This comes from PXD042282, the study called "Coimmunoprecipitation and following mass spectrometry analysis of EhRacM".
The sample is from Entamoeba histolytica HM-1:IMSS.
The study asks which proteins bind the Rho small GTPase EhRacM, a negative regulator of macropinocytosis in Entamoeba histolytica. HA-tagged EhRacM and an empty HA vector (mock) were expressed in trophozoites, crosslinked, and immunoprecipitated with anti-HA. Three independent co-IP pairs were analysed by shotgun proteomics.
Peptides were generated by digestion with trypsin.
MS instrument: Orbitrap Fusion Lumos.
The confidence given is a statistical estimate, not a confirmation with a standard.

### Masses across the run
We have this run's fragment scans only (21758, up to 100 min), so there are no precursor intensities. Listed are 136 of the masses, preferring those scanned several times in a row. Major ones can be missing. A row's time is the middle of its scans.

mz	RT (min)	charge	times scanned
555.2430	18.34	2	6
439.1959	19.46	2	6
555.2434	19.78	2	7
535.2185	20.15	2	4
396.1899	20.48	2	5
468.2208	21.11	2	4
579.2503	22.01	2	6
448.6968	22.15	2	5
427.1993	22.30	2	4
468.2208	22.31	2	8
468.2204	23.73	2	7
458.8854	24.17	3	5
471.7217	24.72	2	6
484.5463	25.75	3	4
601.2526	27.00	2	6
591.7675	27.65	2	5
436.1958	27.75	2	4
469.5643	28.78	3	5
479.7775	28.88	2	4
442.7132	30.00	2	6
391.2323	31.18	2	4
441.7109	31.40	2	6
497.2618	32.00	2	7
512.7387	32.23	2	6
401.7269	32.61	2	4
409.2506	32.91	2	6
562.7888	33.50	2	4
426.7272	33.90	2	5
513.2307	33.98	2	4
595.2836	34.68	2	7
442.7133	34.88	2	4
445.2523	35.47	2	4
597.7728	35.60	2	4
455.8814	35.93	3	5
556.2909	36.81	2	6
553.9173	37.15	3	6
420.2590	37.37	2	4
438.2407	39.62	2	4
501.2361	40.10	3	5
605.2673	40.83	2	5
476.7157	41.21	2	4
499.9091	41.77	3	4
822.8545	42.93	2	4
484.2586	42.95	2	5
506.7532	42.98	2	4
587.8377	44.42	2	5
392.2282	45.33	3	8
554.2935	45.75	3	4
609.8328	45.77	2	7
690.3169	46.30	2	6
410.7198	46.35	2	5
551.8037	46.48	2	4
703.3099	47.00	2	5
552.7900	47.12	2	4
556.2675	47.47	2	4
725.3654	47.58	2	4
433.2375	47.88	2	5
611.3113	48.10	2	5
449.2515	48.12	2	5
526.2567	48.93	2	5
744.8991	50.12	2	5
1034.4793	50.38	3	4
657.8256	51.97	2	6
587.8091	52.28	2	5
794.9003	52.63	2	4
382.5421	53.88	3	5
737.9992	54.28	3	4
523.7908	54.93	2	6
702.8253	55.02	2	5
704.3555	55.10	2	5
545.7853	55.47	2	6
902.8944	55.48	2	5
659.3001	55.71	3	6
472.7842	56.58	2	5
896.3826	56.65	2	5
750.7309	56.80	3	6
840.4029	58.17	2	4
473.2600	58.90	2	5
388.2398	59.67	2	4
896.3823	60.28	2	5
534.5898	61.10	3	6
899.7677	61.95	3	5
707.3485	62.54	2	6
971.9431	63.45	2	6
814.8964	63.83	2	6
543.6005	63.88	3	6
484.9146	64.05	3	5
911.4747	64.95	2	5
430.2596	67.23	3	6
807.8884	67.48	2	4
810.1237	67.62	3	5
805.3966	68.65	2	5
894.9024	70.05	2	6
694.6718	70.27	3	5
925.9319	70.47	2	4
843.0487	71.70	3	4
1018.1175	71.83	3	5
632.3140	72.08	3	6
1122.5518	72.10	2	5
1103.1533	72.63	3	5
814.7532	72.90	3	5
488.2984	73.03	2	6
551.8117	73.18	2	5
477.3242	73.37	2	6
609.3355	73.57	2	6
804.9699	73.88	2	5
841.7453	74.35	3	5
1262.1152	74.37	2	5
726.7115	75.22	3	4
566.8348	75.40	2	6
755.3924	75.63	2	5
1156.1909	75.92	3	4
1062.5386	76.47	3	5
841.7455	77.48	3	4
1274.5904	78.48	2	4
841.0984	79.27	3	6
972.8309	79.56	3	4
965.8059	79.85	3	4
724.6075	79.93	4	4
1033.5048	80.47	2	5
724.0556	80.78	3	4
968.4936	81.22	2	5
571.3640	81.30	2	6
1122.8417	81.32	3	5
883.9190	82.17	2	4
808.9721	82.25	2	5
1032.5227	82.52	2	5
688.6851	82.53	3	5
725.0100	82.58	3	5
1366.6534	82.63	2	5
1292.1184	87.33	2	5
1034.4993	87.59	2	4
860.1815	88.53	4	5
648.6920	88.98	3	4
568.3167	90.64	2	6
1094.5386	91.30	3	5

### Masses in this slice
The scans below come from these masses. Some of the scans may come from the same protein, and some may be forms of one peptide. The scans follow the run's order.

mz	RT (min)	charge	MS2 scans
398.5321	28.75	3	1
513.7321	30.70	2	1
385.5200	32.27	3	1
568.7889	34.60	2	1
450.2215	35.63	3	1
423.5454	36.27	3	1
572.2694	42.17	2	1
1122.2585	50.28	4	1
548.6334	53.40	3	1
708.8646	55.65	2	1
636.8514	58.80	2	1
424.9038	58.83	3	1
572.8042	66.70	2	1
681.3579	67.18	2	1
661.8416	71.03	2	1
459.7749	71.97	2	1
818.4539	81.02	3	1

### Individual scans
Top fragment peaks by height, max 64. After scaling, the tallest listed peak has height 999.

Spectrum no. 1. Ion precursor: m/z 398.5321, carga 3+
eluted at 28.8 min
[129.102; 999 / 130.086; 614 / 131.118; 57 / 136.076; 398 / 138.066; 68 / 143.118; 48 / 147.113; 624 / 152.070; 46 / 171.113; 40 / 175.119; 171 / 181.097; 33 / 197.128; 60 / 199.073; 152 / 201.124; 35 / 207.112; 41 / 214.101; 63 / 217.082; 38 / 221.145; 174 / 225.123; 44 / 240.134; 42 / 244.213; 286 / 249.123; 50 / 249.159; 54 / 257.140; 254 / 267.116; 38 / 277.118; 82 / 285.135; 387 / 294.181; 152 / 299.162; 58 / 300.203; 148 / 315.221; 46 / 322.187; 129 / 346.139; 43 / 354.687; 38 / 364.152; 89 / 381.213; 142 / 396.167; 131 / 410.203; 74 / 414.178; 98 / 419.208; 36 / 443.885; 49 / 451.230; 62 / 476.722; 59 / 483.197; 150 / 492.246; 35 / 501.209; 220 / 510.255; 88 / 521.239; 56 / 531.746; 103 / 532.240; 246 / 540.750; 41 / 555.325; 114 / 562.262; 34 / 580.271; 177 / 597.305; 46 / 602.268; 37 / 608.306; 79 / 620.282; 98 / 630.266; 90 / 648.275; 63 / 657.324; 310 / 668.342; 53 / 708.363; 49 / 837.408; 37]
Marked peaks: 175.12 -> y_1, 322.19 -> y_2, 451.23 -> y_3, 580.27 -> y_4, 708.36 -> y_5, 354.69 -> y_5++, 837.41 -> y_6, 419.21 -> y_6++, 476.72 -> y_7++, 540.75 -> y_8++, 562.26 -> y_4-H2O, 410.20 -> y_6-H2O++, 531.75 -> y_8-H2O++, 532.24 -> y_8-NH3++, 225.12 -> b_2-NH3
Match: LQDEKEEFR - 0.99

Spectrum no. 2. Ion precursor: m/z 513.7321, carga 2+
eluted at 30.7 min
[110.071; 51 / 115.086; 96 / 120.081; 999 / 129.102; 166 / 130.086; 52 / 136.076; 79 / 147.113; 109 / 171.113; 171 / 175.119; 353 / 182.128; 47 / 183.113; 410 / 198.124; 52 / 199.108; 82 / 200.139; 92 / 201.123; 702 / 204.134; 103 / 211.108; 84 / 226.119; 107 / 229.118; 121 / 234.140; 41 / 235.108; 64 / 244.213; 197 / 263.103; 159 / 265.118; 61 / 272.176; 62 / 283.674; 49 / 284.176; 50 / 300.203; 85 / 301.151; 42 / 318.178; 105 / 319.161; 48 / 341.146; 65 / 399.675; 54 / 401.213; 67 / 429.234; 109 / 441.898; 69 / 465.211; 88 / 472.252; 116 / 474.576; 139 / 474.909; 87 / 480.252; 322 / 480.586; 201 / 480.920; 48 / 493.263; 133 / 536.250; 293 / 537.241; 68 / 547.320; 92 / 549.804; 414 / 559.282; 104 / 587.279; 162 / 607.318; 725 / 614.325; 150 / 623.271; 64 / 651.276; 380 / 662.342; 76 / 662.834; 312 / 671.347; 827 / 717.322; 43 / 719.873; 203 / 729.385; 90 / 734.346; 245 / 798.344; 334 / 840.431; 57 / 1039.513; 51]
Marked peaks: 147.11 -> y_1, 204.13 -> y_2, 318.18 -> y_3, 465.21 -> y_4, 536.25 -> y_5, 651.28 -> y_6, 798.34 -> y_7, 399.68 -> y_7++, 229.12 -> b_2, 129.10 -> y_1-H2O, 130.09 -> y_1-NH3, 301.15 -> y_3-NH3, 401.21 -> y_4-CH4SO, 472.25 -> y_5-CH4SO, 587.28 -> y_6-CH4SO, 734.35 -> y_7-CH4SO, 211.11 -> b_2-H2O, 201.12 -> a_2, 120.08 -> imm F
Match: EVFDAM[+15.9949]NGK - 0.99

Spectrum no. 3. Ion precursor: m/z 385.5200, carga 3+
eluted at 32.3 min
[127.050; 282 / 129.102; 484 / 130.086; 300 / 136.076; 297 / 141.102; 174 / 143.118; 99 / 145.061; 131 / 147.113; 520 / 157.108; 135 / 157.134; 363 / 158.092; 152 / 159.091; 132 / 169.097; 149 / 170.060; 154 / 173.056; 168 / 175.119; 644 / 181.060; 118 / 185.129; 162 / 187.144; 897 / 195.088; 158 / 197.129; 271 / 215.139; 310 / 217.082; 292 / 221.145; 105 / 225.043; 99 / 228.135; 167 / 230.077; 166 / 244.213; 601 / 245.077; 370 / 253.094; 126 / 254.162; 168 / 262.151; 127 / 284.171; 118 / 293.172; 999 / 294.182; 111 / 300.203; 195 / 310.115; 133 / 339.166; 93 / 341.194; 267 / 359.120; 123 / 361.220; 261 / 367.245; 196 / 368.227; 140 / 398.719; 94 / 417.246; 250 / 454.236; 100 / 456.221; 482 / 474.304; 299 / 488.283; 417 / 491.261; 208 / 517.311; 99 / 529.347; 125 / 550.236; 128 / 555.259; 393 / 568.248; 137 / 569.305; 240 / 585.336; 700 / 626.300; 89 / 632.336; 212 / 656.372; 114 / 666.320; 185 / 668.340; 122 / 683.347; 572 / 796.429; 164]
Marked peaks: 147.11 -> y_1, 284.17 -> y_2, 341.19 -> y_3, 456.22 -> y_4, 569.31 -> y_5, 683.35 -> y_6, 796.43 -> y_7, 398.72 -> y_7++, 230.08 -> b_3, 359.12 -> b_4, 129.10 -> y_1-H2O, 130.09 -> y_1-NH3, 666.32 -> y_6-NH3, 454.24 -> y_8-H2O++, 310.12 -> internal DGH
Match: GGDEINLDGHK - 0.99

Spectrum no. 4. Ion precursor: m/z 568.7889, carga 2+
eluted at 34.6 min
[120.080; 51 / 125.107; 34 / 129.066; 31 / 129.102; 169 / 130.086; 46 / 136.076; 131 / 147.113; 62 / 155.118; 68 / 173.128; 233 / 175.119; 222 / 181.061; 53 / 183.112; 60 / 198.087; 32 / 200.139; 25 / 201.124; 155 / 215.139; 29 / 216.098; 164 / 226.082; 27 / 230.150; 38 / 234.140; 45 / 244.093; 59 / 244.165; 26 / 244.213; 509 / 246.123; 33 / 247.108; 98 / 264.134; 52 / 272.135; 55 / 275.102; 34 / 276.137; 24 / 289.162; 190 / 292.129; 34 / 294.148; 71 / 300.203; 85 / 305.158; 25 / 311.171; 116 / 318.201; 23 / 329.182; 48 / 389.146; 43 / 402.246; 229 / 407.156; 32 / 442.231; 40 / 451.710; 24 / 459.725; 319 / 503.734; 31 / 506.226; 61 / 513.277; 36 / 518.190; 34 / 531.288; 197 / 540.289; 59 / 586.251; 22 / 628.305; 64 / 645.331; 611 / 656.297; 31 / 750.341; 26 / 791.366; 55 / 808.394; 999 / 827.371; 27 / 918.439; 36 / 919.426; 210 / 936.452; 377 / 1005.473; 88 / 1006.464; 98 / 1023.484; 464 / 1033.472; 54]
Marked peaks: 175.12 -> y_1, 289.16 -> y_2, 402.25 -> y_3, 531.29 -> y_4, 645.33 -> y_5, 808.39 -> y_6, 936.45 -> y_7, 1023.48 -> y_8, 201.12 -> b_2, 329.18 -> b_3, 272.14 -> y_2-NH3, 513.28 -> y_4-H2O, 628.31 -> y_5-NH3, 791.37 -> y_6-NH3, 918.44 -> y_7-H2O, 919.43 -> y_7-NH3, 459.73 -> y_7-H2O++, 1005.47 -> y_8-H2O, 1006.46 -> y_8-NH3, 503.73 -> y_8-NH3++, 183.11 -> b_2-H2O, 311.17 -> b_3-H2O, 173.13 -> a_2, 198.09 -> internal SQ-H2O, 216.10 -> internal SQ, 226.08 -> internal NE-H2O, 244.09 -> internal NE, 264.13 -> internal QY-CO, 292.13 -> internal QY, 389.15 -> internal YNE-H2O, 407.16 -> internal YNE, 136.08 -> imm Y
Match: LSQYNEINR - 0.99

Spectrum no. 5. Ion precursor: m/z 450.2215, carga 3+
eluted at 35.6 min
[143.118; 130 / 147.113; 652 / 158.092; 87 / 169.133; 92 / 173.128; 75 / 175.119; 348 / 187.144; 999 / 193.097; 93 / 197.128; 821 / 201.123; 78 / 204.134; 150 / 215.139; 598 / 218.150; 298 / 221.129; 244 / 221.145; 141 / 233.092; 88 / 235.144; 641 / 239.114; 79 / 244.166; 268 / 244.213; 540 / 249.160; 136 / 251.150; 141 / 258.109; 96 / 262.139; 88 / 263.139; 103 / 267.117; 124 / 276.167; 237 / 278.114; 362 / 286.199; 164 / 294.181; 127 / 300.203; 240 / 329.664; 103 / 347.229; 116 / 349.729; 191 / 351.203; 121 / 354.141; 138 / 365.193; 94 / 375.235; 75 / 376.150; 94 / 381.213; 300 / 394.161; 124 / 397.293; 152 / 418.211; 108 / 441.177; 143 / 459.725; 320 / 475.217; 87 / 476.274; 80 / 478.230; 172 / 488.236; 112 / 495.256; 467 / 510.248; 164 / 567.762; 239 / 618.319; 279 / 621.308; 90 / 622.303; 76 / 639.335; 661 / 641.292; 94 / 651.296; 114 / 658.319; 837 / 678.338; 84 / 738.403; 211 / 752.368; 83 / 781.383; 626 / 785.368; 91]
Marked peaks: 175.12 -> y_1, 276.17 -> y_2, 618.32 -> y_5, 781.38 -> y_6, 459.73 -> y_7++, 510.25 -> y_8++, 567.76 -> y_9++, 215.14 -> b_2, 158.09 -> y_1-NH3, 197.13 -> b_2-H2O, 187.14 -> a_2, 354.14 -> internal DTH
Match: TIDTHYNVETR - 0.98

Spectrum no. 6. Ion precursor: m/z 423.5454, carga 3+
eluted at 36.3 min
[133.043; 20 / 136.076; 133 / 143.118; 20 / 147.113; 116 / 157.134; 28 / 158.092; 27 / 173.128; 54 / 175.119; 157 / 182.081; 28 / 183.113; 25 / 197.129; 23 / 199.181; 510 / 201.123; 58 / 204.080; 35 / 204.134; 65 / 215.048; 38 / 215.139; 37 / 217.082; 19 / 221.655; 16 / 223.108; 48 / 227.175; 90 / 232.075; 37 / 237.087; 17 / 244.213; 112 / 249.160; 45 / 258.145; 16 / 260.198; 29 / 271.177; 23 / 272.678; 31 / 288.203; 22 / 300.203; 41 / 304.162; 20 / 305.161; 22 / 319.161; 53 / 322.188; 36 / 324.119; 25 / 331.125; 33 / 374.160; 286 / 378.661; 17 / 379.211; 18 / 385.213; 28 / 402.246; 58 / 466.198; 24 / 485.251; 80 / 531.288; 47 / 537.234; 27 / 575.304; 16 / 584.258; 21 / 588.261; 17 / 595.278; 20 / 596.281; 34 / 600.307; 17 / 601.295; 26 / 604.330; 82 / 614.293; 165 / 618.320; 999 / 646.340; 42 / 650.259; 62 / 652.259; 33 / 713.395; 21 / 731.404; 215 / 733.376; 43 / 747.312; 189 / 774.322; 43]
Marked peaks: 147.11 -> y_1, 204.13 -> y_2, 319.16 -> y_3, 466.20 -> y_4, 537.23 -> y_5, 652.26 -> y_6, 588.26 -> y_6-CH4SO
Match: IKEVFDAM[+15.9949]N[+0.9840]GK - 0.70

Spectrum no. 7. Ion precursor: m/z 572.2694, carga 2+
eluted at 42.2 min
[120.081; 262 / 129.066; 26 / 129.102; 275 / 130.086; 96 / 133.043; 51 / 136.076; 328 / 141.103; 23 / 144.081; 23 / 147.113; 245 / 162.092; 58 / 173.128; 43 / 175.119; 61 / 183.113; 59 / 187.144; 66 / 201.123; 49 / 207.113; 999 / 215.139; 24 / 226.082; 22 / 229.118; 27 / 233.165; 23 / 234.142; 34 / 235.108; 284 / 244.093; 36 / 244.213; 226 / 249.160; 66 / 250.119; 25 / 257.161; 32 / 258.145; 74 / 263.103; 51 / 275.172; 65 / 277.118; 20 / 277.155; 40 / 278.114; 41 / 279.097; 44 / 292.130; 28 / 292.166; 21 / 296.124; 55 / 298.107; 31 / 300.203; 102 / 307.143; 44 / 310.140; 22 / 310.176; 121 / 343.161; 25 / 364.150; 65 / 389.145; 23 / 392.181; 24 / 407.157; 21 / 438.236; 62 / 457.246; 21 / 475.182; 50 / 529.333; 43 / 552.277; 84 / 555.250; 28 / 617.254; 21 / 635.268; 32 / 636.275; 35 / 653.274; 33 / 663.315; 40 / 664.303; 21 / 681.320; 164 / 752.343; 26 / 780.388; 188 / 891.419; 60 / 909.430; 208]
Marked peaks: 147.11 -> y_1, 275.17 -> y_2, 438.24 -> y_3, 552.28 -> y_4, 681.32 -> y_5, 780.39 -> y_6, 909.43 -> y_7, 235.11 -> b_2, 364.15 -> b_3, 129.10 -> y_1-H2O, 130.09 -> y_1-NH3, 257.16 -> y_2-H2O, 258.15 -> y_2-NH3, 663.32 -> y_5-H2O, 891.42 -> y_7-H2O, 207.11 -> a_2, 201.12 -> internal EV-CO, 226.08 -> internal EN-H2O, 229.12 -> internal EV, 244.09 -> internal EN, 250.12 -> internal NY-CO, 277.12 -> internal FE, 278.11 -> internal NY, 292.13 -> internal YQ, 343.16 -> internal VEN, 389.15 -> internal ENY-H2O, 407.16 -> internal ENY, 120.08 -> imm F, 136.08 -> imm Y
Match: SFEVENYQK - 0.99

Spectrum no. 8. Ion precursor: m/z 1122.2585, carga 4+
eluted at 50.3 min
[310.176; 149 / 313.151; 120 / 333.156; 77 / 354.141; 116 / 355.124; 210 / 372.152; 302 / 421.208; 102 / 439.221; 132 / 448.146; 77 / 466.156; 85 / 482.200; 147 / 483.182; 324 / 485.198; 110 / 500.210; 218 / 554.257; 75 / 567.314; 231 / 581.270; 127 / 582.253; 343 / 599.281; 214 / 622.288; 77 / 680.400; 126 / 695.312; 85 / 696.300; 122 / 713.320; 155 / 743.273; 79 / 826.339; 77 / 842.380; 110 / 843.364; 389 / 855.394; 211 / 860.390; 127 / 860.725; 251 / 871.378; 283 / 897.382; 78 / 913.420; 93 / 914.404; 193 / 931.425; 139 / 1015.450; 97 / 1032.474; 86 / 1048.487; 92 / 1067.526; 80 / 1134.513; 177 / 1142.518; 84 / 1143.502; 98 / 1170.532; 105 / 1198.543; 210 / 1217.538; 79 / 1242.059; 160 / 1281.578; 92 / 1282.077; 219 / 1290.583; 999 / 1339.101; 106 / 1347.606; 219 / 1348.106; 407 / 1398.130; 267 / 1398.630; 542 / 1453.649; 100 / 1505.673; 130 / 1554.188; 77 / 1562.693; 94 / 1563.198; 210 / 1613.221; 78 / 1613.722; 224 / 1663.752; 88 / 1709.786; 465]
Marked peaks: 310.18 -> y_2, 439.22 -> y_3, 567.31 -> y_4, 680.40 -> y_5, 1067.53 -> y_8, 1709.79 -> y_14, 855.39 -> y_14++, 1048.49 -> y_17++, 1134.51 -> y_19++, 1198.54 -> y_21++, 1242.06 -> y_22++, 1290.58 -> y_23++, 860.73 -> y_23+++, 1347.61 -> y_24++, 1398.13 -> y_25++, 1505.67 -> y_27++, 1562.69 -> y_28++, 1613.22 -> y_29++, 1663.75 -> y_30++, 372.15 -> b_3, 500.21 -> b_4, 599.28 -> b_5, 713.32 -> b_6, 860.39 -> b_7, 931.43 -> b_8, 1032.47 -> b_9, 421.21 -> y_3-H2O, 1281.58 -> y_23-H2O++, 1282.08 -> y_23-NH3++, 1339.10 -> y_24-NH3++, 1453.65 -> y_26-NH3++, 1554.19 -> y_28-NH3++, 354.14 -> b_3-H2O, 355.12 -> b_3-NH3, 482.20 -> b_4-H2O, 483.18 -> b_4-NH3, 581.27 -> b_5-H2O, 582.25 -> b_5-NH3, 695.31 -> b_6-H2O, 696.30 -> b_6-NH3, 842.38 -> b_7-H2O, 843.36 -> b_7-NH3, 913.42 -> b_8-H2O, 914.40 -> b_8-NH3, 1015.45 -> b_9-NH3, 1142.52 -> b_10-H2O, 1143.50 -> b_10-NH3, 313.15 -> internal TNP, 333.16 -> internal NFA, 485.20 -> internal PSGAGD, 1348.11 -> y_24++ 13C, 1398.63 -> y_25++ 13C, 1563.20 -> y_28++ 13C, 1613.72 -> y_29++ 13C
Match: QNEQVNFATQTTNSQTNPSGAGDEEKPNTSNEEEEIKEYK - 0.99

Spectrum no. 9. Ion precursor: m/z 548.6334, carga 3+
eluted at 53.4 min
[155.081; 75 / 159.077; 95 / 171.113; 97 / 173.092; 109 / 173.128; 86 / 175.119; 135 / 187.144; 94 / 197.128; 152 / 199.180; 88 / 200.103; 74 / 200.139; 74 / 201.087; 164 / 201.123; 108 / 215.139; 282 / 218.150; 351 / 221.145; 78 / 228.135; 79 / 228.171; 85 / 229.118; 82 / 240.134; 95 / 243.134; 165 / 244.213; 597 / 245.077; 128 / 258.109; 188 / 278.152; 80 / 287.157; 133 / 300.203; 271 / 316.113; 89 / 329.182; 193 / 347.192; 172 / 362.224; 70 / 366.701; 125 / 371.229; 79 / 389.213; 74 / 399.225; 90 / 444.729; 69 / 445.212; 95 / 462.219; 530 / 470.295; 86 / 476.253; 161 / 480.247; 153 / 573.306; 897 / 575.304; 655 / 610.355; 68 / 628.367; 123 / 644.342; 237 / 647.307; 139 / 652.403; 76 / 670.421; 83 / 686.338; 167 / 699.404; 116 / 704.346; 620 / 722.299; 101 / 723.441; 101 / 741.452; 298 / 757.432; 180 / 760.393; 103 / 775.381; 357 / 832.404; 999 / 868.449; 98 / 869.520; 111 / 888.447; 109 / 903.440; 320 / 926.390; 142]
Marked peaks: 218.15 -> y_2, 347.19 -> y_3, 462.22 -> y_4, 575.30 -> y_5, 704.35 -> y_6, 775.38 -> y_7, 832.40 -> y_8, 903.44 -> y_9, 644.34 -> y_13++, 228.17 -> b_2, 470.30 -> b_4, 741.45 -> b_7, 371.23 -> b_7++, 200.14 -> y_2-H2O, 201.12 -> y_2-NH3, 329.18 -> y_3-H2O, 686.34 -> y_6-H2O, 652.40 -> b_6-H2O, 723.44 -> b_7-H2O, 362.22 -> b_7-H2O++, 159.08 -> internal SA, 173.09 -> internal AE-CO, 200.10 -> internal AAG, 201.09 -> internal AE, 229.12 -> internal ID, 245.08 -> internal DE, 258.11 -> internal GAE, 316.11 -> internal DEA
Match: VKEILSAAGAEIDEAK - 0.99
Probably mixed in: LEKEM[+15.9949]IQLAPPTMK, 3+, precursor 548.96. Ions: 243.13 -> b_2, 278.15 -> y_2, 476.25 -> y_4, 573.31 -> y_5, 647.31 -> b_5, 757.43 -> y_7, 760.39 -> b_6, 888.45 -> b_7

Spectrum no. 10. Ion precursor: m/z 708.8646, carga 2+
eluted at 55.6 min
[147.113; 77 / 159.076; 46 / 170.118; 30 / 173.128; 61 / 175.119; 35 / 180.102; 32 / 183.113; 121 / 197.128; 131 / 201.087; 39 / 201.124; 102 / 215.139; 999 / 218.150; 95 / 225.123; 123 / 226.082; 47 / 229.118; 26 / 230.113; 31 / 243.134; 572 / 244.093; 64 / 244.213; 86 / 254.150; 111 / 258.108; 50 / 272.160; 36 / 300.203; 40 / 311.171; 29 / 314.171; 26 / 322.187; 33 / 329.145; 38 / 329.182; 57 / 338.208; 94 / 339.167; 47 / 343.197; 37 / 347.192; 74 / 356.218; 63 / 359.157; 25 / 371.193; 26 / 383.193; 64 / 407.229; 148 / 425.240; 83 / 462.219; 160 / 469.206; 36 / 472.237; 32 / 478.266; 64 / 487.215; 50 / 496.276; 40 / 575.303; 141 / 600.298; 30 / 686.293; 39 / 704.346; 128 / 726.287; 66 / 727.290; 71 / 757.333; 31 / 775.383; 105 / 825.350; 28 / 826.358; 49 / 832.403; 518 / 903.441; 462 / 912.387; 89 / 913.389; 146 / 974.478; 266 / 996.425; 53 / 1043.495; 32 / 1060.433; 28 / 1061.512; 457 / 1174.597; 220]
Relative to scan 9, this peptide measures about 227.16 Da lighter. The peaks in common include that scan's y_2, y_3, y_4, y_5, y_6, y_7, y_8 and y_9. Moved by the same mass: that scan's b_4 to 243.13 (b_2 here).
Marked peaks: 147.11 -> y_1, 218.15 -> y_2, 347.19 -> y_3, 462.22 -> y_4, 575.30 -> y_5, 704.35 -> y_6, 775.38 -> y_7, 832.40 -> y_8, 903.44 -> y_9, 974.48 -> y_10, 1061.51 -> y_11, 1174.60 -> y_12, 243.13 -> b_2, 356.22 -> b_3, 201.12 -> y_2-NH3, 329.18 -> y_3-H2O, 1043.50 -> y_11-H2O, 225.12 -> b_2-H2O, 338.21 -> b_3-H2O, 425.24 -> b_4-H2O, 496.28 -> b_5-H2O, 215.14 -> a_2, 159.08 -> internal SA, 201.09 -> internal AE, 229.12 -> internal ID, 230.11 -> internal SAA, 254.15 -> internal LSA-H2O, 258.11 -> internal GAE, 272.16 -> internal LSA, 314.17 -> internal AEI, 329.15 -> internal AGAE, 343.20 -> internal LSAA, 371.19 -> internal GAEI
Match: EILSAAGAEIDEAK - 0.99

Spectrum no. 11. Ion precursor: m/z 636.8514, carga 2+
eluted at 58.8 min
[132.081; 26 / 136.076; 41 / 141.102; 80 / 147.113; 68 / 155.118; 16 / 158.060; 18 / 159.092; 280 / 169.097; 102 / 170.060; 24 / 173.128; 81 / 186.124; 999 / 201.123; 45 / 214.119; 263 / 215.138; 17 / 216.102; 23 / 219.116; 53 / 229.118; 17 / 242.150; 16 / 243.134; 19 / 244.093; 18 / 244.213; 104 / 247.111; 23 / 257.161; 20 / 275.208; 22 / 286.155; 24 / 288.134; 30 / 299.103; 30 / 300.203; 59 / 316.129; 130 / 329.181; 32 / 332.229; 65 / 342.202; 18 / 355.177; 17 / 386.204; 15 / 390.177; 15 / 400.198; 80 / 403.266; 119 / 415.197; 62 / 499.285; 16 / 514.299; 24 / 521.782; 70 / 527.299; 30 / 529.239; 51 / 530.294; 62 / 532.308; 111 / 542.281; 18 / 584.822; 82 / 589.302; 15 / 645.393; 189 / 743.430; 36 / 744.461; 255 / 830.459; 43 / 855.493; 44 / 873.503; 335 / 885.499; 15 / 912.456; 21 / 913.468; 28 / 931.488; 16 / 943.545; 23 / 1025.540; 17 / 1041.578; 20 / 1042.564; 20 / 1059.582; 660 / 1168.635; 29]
Marked peaks: 147.11 -> y_1, 275.21 -> y_2, 332.23 -> y_3, 403.27 -> y_4, 532.31 -> y_5, 645.39 -> y_6, 744.46 -> y_7, 873.50 -> y_8, 1059.58 -> y_9, 530.29 -> y_9++, 214.12 -> b_2, 400.20 -> b_3, 529.24 -> b_4, 514.30 -> y_5-H2O, 855.49 -> y_8-H2O, 1041.58 -> y_9-H2O, 1042.56 -> y_9-NH3, 521.78 -> y_9-NH3++, 186.12 -> a_2, 201.12 -> internal EV-CO, 215.14 -> internal IE-CO, 229.12 -> internal EV, 243.13 -> internal IE, 257.16 -> internal AGK, 286.16 -> internal VW, 288.13 -> internal WE-CO, 316.13 -> internal WE, 342.20 -> internal EVI, 386.20 -> internal EAGK, 415.20 -> internal VWE, 159.09 -> imm W
Match: NVWEVIEAGKK - 0.99

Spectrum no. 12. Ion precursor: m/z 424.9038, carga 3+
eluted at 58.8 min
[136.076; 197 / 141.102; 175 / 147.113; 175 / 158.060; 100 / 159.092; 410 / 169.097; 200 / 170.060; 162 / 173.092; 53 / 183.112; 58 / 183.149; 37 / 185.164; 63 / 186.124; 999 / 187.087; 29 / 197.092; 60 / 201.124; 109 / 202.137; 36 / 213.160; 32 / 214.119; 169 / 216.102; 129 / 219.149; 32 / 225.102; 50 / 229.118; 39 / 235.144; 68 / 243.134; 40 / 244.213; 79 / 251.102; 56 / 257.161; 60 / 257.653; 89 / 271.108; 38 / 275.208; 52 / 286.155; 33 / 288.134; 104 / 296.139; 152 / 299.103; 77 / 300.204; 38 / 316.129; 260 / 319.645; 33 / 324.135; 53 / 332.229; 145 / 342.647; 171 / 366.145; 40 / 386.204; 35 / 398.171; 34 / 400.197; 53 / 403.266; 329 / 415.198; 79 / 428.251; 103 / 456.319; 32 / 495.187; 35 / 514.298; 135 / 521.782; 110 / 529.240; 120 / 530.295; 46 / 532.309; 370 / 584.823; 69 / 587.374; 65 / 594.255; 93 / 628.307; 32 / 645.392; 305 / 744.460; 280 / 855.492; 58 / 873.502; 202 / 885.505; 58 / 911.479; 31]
The same neutral mass as scan 11, in a different charge state and at about the same time. Recurring here: scan 11's y_2, y_3, y_4, y_5, y_6, y_7, y_8 and y_9++.
Marked peaks: 147.11 -> y_1, 275.21 -> y_2, 332.23 -> y_3, 403.27 -> y_4, 202.14 -> y_4++, 532.31 -> y_5, 645.39 -> y_6, 744.46 -> y_7, 873.50 -> y_8, 530.30 -> y_9++, 214.12 -> b_2, 400.20 -> b_3, 529.24 -> b_4, 628.31 -> b_5, 514.30 -> y_5-H2O, 257.65 -> y_5-H2O++, 855.49 -> y_8-H2O, 428.25 -> y_8-H2O++, 521.78 -> y_9-NH3++, 197.09 -> b_2-NH3, 186.12 -> a_2, 185.16 -> internal VI-CO, 201.12 -> internal EV-CO, 213.16 -> internal VI, 229.12 -> internal EV, 243.13 -> internal IE, 257.16 -> internal AGK, 286.16 -> internal VW, 288.13 -> internal WE-CO, 316.13 -> internal WE, 386.20 -> internal EAGK, 415.20 -> internal VWE, 159.09 -> imm W
Match: NVWEVIEAGKK - 0.99

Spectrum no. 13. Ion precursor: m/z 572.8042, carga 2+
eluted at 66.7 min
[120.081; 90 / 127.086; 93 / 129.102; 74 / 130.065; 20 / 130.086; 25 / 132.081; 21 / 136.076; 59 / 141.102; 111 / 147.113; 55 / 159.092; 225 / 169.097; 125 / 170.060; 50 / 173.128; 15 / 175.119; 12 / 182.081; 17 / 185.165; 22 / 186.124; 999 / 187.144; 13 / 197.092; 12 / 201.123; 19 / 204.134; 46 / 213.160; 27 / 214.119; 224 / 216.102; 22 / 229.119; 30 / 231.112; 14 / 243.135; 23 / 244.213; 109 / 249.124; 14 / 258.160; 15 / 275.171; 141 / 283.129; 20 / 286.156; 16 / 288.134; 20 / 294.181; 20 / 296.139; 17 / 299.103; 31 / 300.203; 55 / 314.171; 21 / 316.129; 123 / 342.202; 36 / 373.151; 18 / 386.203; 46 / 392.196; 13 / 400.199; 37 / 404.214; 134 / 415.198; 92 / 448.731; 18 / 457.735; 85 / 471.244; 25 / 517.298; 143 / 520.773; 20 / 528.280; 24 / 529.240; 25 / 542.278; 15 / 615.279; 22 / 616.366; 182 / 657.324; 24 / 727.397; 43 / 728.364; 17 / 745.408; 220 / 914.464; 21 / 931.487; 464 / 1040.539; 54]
Compared with scan 11, the neutral mass is about 128.09 Da lighter. The peaks in common include that scan's b_2, b_3, b_4 and y_1. Moved by the same mass: scan 11's y_3 to 204.13 (y_2 here), y_4 to 275.17 (y_3 here), y_5 to 404.21 (y_4 here), y_6 to 517.30 (y_5 here), y_7 to 616.37 (y_6 here).
Marked peaks: 147.11 -> y_1, 204.13 -> y_2, 275.17 -> y_3, 404.21 -> y_4, 517.30 -> y_5, 616.37 -> y_6, 745.41 -> y_7, 931.49 -> y_8, 214.12 -> b_2, 400.20 -> b_3, 529.24 -> b_4, 129.10 -> y_1-H2O, 130.09 -> y_1-NH3, 386.20 -> y_4-H2O, 727.40 -> y_7-H2O, 914.46 -> y_8-NH3, 457.74 -> y_8-NH3++, 197.09 -> b_2-NH3, 186.12 -> a_2, 185.17 -> internal VI-CO, 201.12 -> internal EV-CO, 213.16 -> internal VI, 229.12 -> internal EV, 243.14 -> internal IE, 258.16 -> internal VW-CO, 286.16 -> internal VW, 288.13 -> internal WE-CO, 314.17 -> internal IEA, 316.13 -> internal WE, 342.20 -> internal EVI, 415.20 -> internal VWE, 471.24 -> internal EVIE, 528.28 -> internal WEVI, 159.09 -> imm W
Match: NVWEVIEAGK - 0.99

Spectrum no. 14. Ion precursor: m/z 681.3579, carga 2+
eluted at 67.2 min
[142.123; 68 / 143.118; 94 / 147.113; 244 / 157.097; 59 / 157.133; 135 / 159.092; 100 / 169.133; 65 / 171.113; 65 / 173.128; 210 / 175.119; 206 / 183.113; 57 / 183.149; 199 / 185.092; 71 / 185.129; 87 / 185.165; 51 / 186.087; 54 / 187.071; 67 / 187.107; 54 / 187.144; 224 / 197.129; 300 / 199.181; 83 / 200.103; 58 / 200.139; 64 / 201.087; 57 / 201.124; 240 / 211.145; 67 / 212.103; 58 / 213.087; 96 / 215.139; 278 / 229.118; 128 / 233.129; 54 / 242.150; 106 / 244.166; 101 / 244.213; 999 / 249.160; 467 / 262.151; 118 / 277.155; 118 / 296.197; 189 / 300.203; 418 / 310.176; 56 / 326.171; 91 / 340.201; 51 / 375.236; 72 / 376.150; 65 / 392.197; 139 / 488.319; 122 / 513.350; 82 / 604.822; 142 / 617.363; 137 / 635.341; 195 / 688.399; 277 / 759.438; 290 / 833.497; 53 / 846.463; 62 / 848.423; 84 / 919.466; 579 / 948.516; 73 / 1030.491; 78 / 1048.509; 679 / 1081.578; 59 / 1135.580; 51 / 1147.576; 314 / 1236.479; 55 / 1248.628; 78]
Marked peaks: 175.12 -> y_1, 262.15 -> y_2, 375.24 -> y_3, 488.32 -> y_4, 617.36 -> y_5, 688.40 -> y_6, 759.44 -> y_7, 919.47 -> y_8, 1048.51 -> y_9, 1147.58 -> y_10, 1248.63 -> y_11, 215.14 -> b_2, 1030.49 -> y_9-H2O, 197.13 -> b_2-H2O, 296.20 -> b_3-H2O, 187.14 -> a_2
Match: LTVEC[+57.0215]AAELISR - 0.99

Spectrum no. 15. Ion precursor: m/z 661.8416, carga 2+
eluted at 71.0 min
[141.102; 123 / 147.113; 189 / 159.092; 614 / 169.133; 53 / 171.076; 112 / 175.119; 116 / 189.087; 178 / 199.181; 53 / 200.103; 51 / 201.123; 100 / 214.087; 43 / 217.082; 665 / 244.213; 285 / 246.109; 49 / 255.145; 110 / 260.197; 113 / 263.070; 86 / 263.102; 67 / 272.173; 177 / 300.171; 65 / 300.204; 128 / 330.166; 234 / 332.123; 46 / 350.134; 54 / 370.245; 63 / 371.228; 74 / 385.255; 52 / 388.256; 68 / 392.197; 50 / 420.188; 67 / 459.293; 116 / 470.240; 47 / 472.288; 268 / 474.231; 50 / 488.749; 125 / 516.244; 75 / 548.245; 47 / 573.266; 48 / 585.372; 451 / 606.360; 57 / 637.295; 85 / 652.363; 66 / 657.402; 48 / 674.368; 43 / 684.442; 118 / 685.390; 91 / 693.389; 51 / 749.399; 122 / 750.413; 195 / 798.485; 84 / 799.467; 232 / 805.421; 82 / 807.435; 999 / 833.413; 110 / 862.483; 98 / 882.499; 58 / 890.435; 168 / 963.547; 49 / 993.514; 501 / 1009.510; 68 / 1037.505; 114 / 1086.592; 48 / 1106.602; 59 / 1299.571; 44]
Marked peaks: 147.11 -> y_1, 260.20 -> y_2, 388.26 -> y_3, 459.29 -> y_4, 606.36 -> y_5, 693.39 -> y_6, 750.41 -> y_7, 807.44 -> y_8, 993.51 -> y_9, 1106.60 -> y_10, 217.08 -> b_2, 330.17 -> b_3, 516.24 -> b_4, 573.27 -> b_5, 370.25 -> y_3-H2O, 371.23 -> y_3-NH3, 488.75 -> y_9-NH3++, 189.09 -> a_2, 200.10 -> internal AQ, 300.17 -> internal LW, 159.09 -> imm W
Match: TDLWGGSFAQLK - 0.99
Probably mixed in: TDTRYPVGFM[+15.9949]DVLSIPR, 3+, precursor 661.67. Ions: 175.12 -> y_1, 272.17 -> y_2, 385.26 -> y_3, 472.29 -> y_4, 474.23 -> b_4, 585.37 -> y_5, 637.30 -> b_5, 684.44 -> y_6, 799.47 -> y_7, 833.41 -> b_7, 890.44 -> b_8, 1037.51 -> b_9, 1299.57 -> b_11

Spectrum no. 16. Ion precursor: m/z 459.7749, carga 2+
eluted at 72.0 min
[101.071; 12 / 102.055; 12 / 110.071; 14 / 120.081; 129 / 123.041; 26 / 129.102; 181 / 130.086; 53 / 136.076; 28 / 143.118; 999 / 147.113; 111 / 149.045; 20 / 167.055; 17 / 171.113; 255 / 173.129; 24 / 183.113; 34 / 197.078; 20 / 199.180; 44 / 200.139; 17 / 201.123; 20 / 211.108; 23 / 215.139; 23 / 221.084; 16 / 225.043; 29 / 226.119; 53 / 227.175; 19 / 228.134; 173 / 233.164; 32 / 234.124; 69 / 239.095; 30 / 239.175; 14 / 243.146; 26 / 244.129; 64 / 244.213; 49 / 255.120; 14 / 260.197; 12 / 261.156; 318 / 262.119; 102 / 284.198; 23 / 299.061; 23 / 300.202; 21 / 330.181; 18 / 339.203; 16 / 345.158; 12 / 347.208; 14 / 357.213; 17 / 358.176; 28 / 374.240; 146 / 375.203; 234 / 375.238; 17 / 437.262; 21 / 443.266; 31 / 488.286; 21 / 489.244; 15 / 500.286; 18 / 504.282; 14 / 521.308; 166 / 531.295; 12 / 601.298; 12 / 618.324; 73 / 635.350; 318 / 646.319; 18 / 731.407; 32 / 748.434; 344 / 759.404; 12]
Marked peaks: 147.11 -> y_1, 261.16 -> y_2, 374.24 -> y_3, 521.31 -> y_4, 635.35 -> y_5, 748.43 -> y_6, 171.11 -> b_2, 284.20 -> b_3, 129.10 -> y_1-H2O, 130.09 -> y_1-NH3, 243.15 -> y_2-H2O, 244.13 -> y_2-NH3, 357.21 -> y_3-NH3, 504.28 -> y_4-NH3, 618.32 -> y_5-NH3, 731.41 -> y_6-NH3, 143.12 -> a_2, 199.18 -> internal LL-CO, 200.14 -> internal LN-CO, 227.18 -> internal LL, 228.13 -> internal LN, 234.12 -> internal NF-CO, 262.12 -> internal NF, 375.20 -> internal LNF, 488.29 -> internal LLNF, 489.24 -> internal NFLN, 120.08 -> imm F
Match: GLLNFLNK - 0.99

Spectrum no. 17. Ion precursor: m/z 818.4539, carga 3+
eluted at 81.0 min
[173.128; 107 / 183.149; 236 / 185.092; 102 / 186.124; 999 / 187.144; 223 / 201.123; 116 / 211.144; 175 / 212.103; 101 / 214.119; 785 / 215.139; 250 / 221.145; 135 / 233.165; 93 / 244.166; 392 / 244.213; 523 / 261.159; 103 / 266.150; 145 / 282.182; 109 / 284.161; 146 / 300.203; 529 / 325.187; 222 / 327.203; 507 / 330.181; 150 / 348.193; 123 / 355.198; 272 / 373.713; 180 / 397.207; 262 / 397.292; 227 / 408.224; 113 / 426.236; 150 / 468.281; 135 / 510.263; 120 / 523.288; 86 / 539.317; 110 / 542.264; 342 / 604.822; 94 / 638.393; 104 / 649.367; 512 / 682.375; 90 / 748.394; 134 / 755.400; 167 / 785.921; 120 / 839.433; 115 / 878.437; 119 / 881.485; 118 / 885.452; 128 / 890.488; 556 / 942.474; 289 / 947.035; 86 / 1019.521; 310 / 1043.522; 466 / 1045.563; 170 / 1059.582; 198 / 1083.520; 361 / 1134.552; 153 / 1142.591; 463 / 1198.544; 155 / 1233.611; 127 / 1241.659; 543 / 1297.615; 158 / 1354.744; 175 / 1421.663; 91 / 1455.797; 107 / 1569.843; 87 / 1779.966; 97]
Marked peaks: 748.39 -> y_7, 885.45 -> y_8, 942.47 -> y_9, 1043.52 -> y_10, 1142.59 -> y_11, 1241.66 -> y_12, 1354.74 -> y_13, 1455.80 -> y_14, 1569.84 -> y_15, 1779.97 -> y_17, 890.49 -> y_17++, 947.04 -> y_18++, 214.12 -> b_2, 327.20 -> b_3, 881.49 -> y_17-H2O++, 186.12 -> a_2, 325.19 -> internal PLN, 330.18 -> internal LFS-H2O, 348.19 -> internal LFS, 426.24 -> internal PLNT, 539.32 -> internal PLNTI
Match: NVLFSLPLNTIVVTGHGSNTTIR - 0.99

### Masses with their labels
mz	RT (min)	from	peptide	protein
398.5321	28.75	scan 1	LQDEKEEFR	Uncharacterized protein (C4M449)
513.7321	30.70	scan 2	EVFDAM[+15.9949]NGK	60S acidic ribosomal protein P2, putative (C4M4I3)
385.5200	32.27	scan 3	GGDEINLDGHK	Metallo-beta-lactamase family protein (C4LU47)
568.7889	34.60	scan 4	LSQYNEINR	Serine/threonine-protein phosphatase (C4M299)
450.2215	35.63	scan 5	TIDTHYNVETR	Serine/threonine-protein phosphatase (C4M299)
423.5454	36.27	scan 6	IKEVFDAM[+15.9949]N[+0.9840]GK (uncertain)	60S acidic ribosomal protein P2, putative (C4M4I3), if the peptide is right
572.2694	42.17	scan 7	SFEVENYQK	Uncharacterized protein (C4M449)
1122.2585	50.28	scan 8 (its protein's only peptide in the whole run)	QNEQVNFATQTTNSQTNPSGAGDEEKPNTSNEEEEIKEYK	Protein YIPF (C4MBB0) (rests on one peptide)
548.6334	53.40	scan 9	VKEILSAAGAEIDEAK	60S acidic ribosomal protein P2, putative (C4M4I3)
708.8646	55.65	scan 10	EILSAAGAEIDEAK	60S acidic ribosomal protein P2, putative (C4M4I3)
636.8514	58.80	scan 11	NVWEVIEAGKK	60S acidic ribosomal protein P2, putative (C4M4I3)
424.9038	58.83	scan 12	NVWEVIEAGKK	60S acidic ribosomal protein P2, putative (C4M4I3)
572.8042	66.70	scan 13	NVWEVIEAGK	60S acidic ribosomal protein P2, putative (C4M4I3)
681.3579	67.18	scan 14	LTVEC[+57.0215]AAELISR	Serine/threonine-protein phosphatase (C4M299)
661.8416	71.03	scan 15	TDLWGGSFAQLK	Metallo-beta-lactamase family protein (C4LU47)
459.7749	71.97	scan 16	GLLNFLNK	Serine/threonine-protein phosphatase (C4M299)
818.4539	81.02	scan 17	NVLFSLPLNTIVVTGHGSNTTIR	Metallo-beta-lactamase family protein (C4LU47)

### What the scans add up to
- Scans 1 and 7: 2 peptides of Uncharacterized protein (EHI_030150, C4M449). These scans cover residues 64-72 and 357-365 of its 554 residues.
- Scans 2, 9, 10, 11, 12 and 13: 5 peptides of 60S acidic ribosomal protein P2, putative (EHI_138770, C4M4I3). These scans cover residues 22-37 and 40-59 of its 105 residues. Scan 6 may belong here too.
- Scans 3, 15 and 17: 3 peptides of Metallo-beta-lactamase family protein (EHI_068560, C4LU47). These scans cover residues 120-130, 168-179 and 184-206 of its 217 residues.
- Scans 4, 5, 14 and 16: 4 peptides of Serine/threonine-protein phosphatase (EHI_136190, C4M299). These scans cover residues 51-61, 90-101, 247-255 and 311-318 of its 522 residues.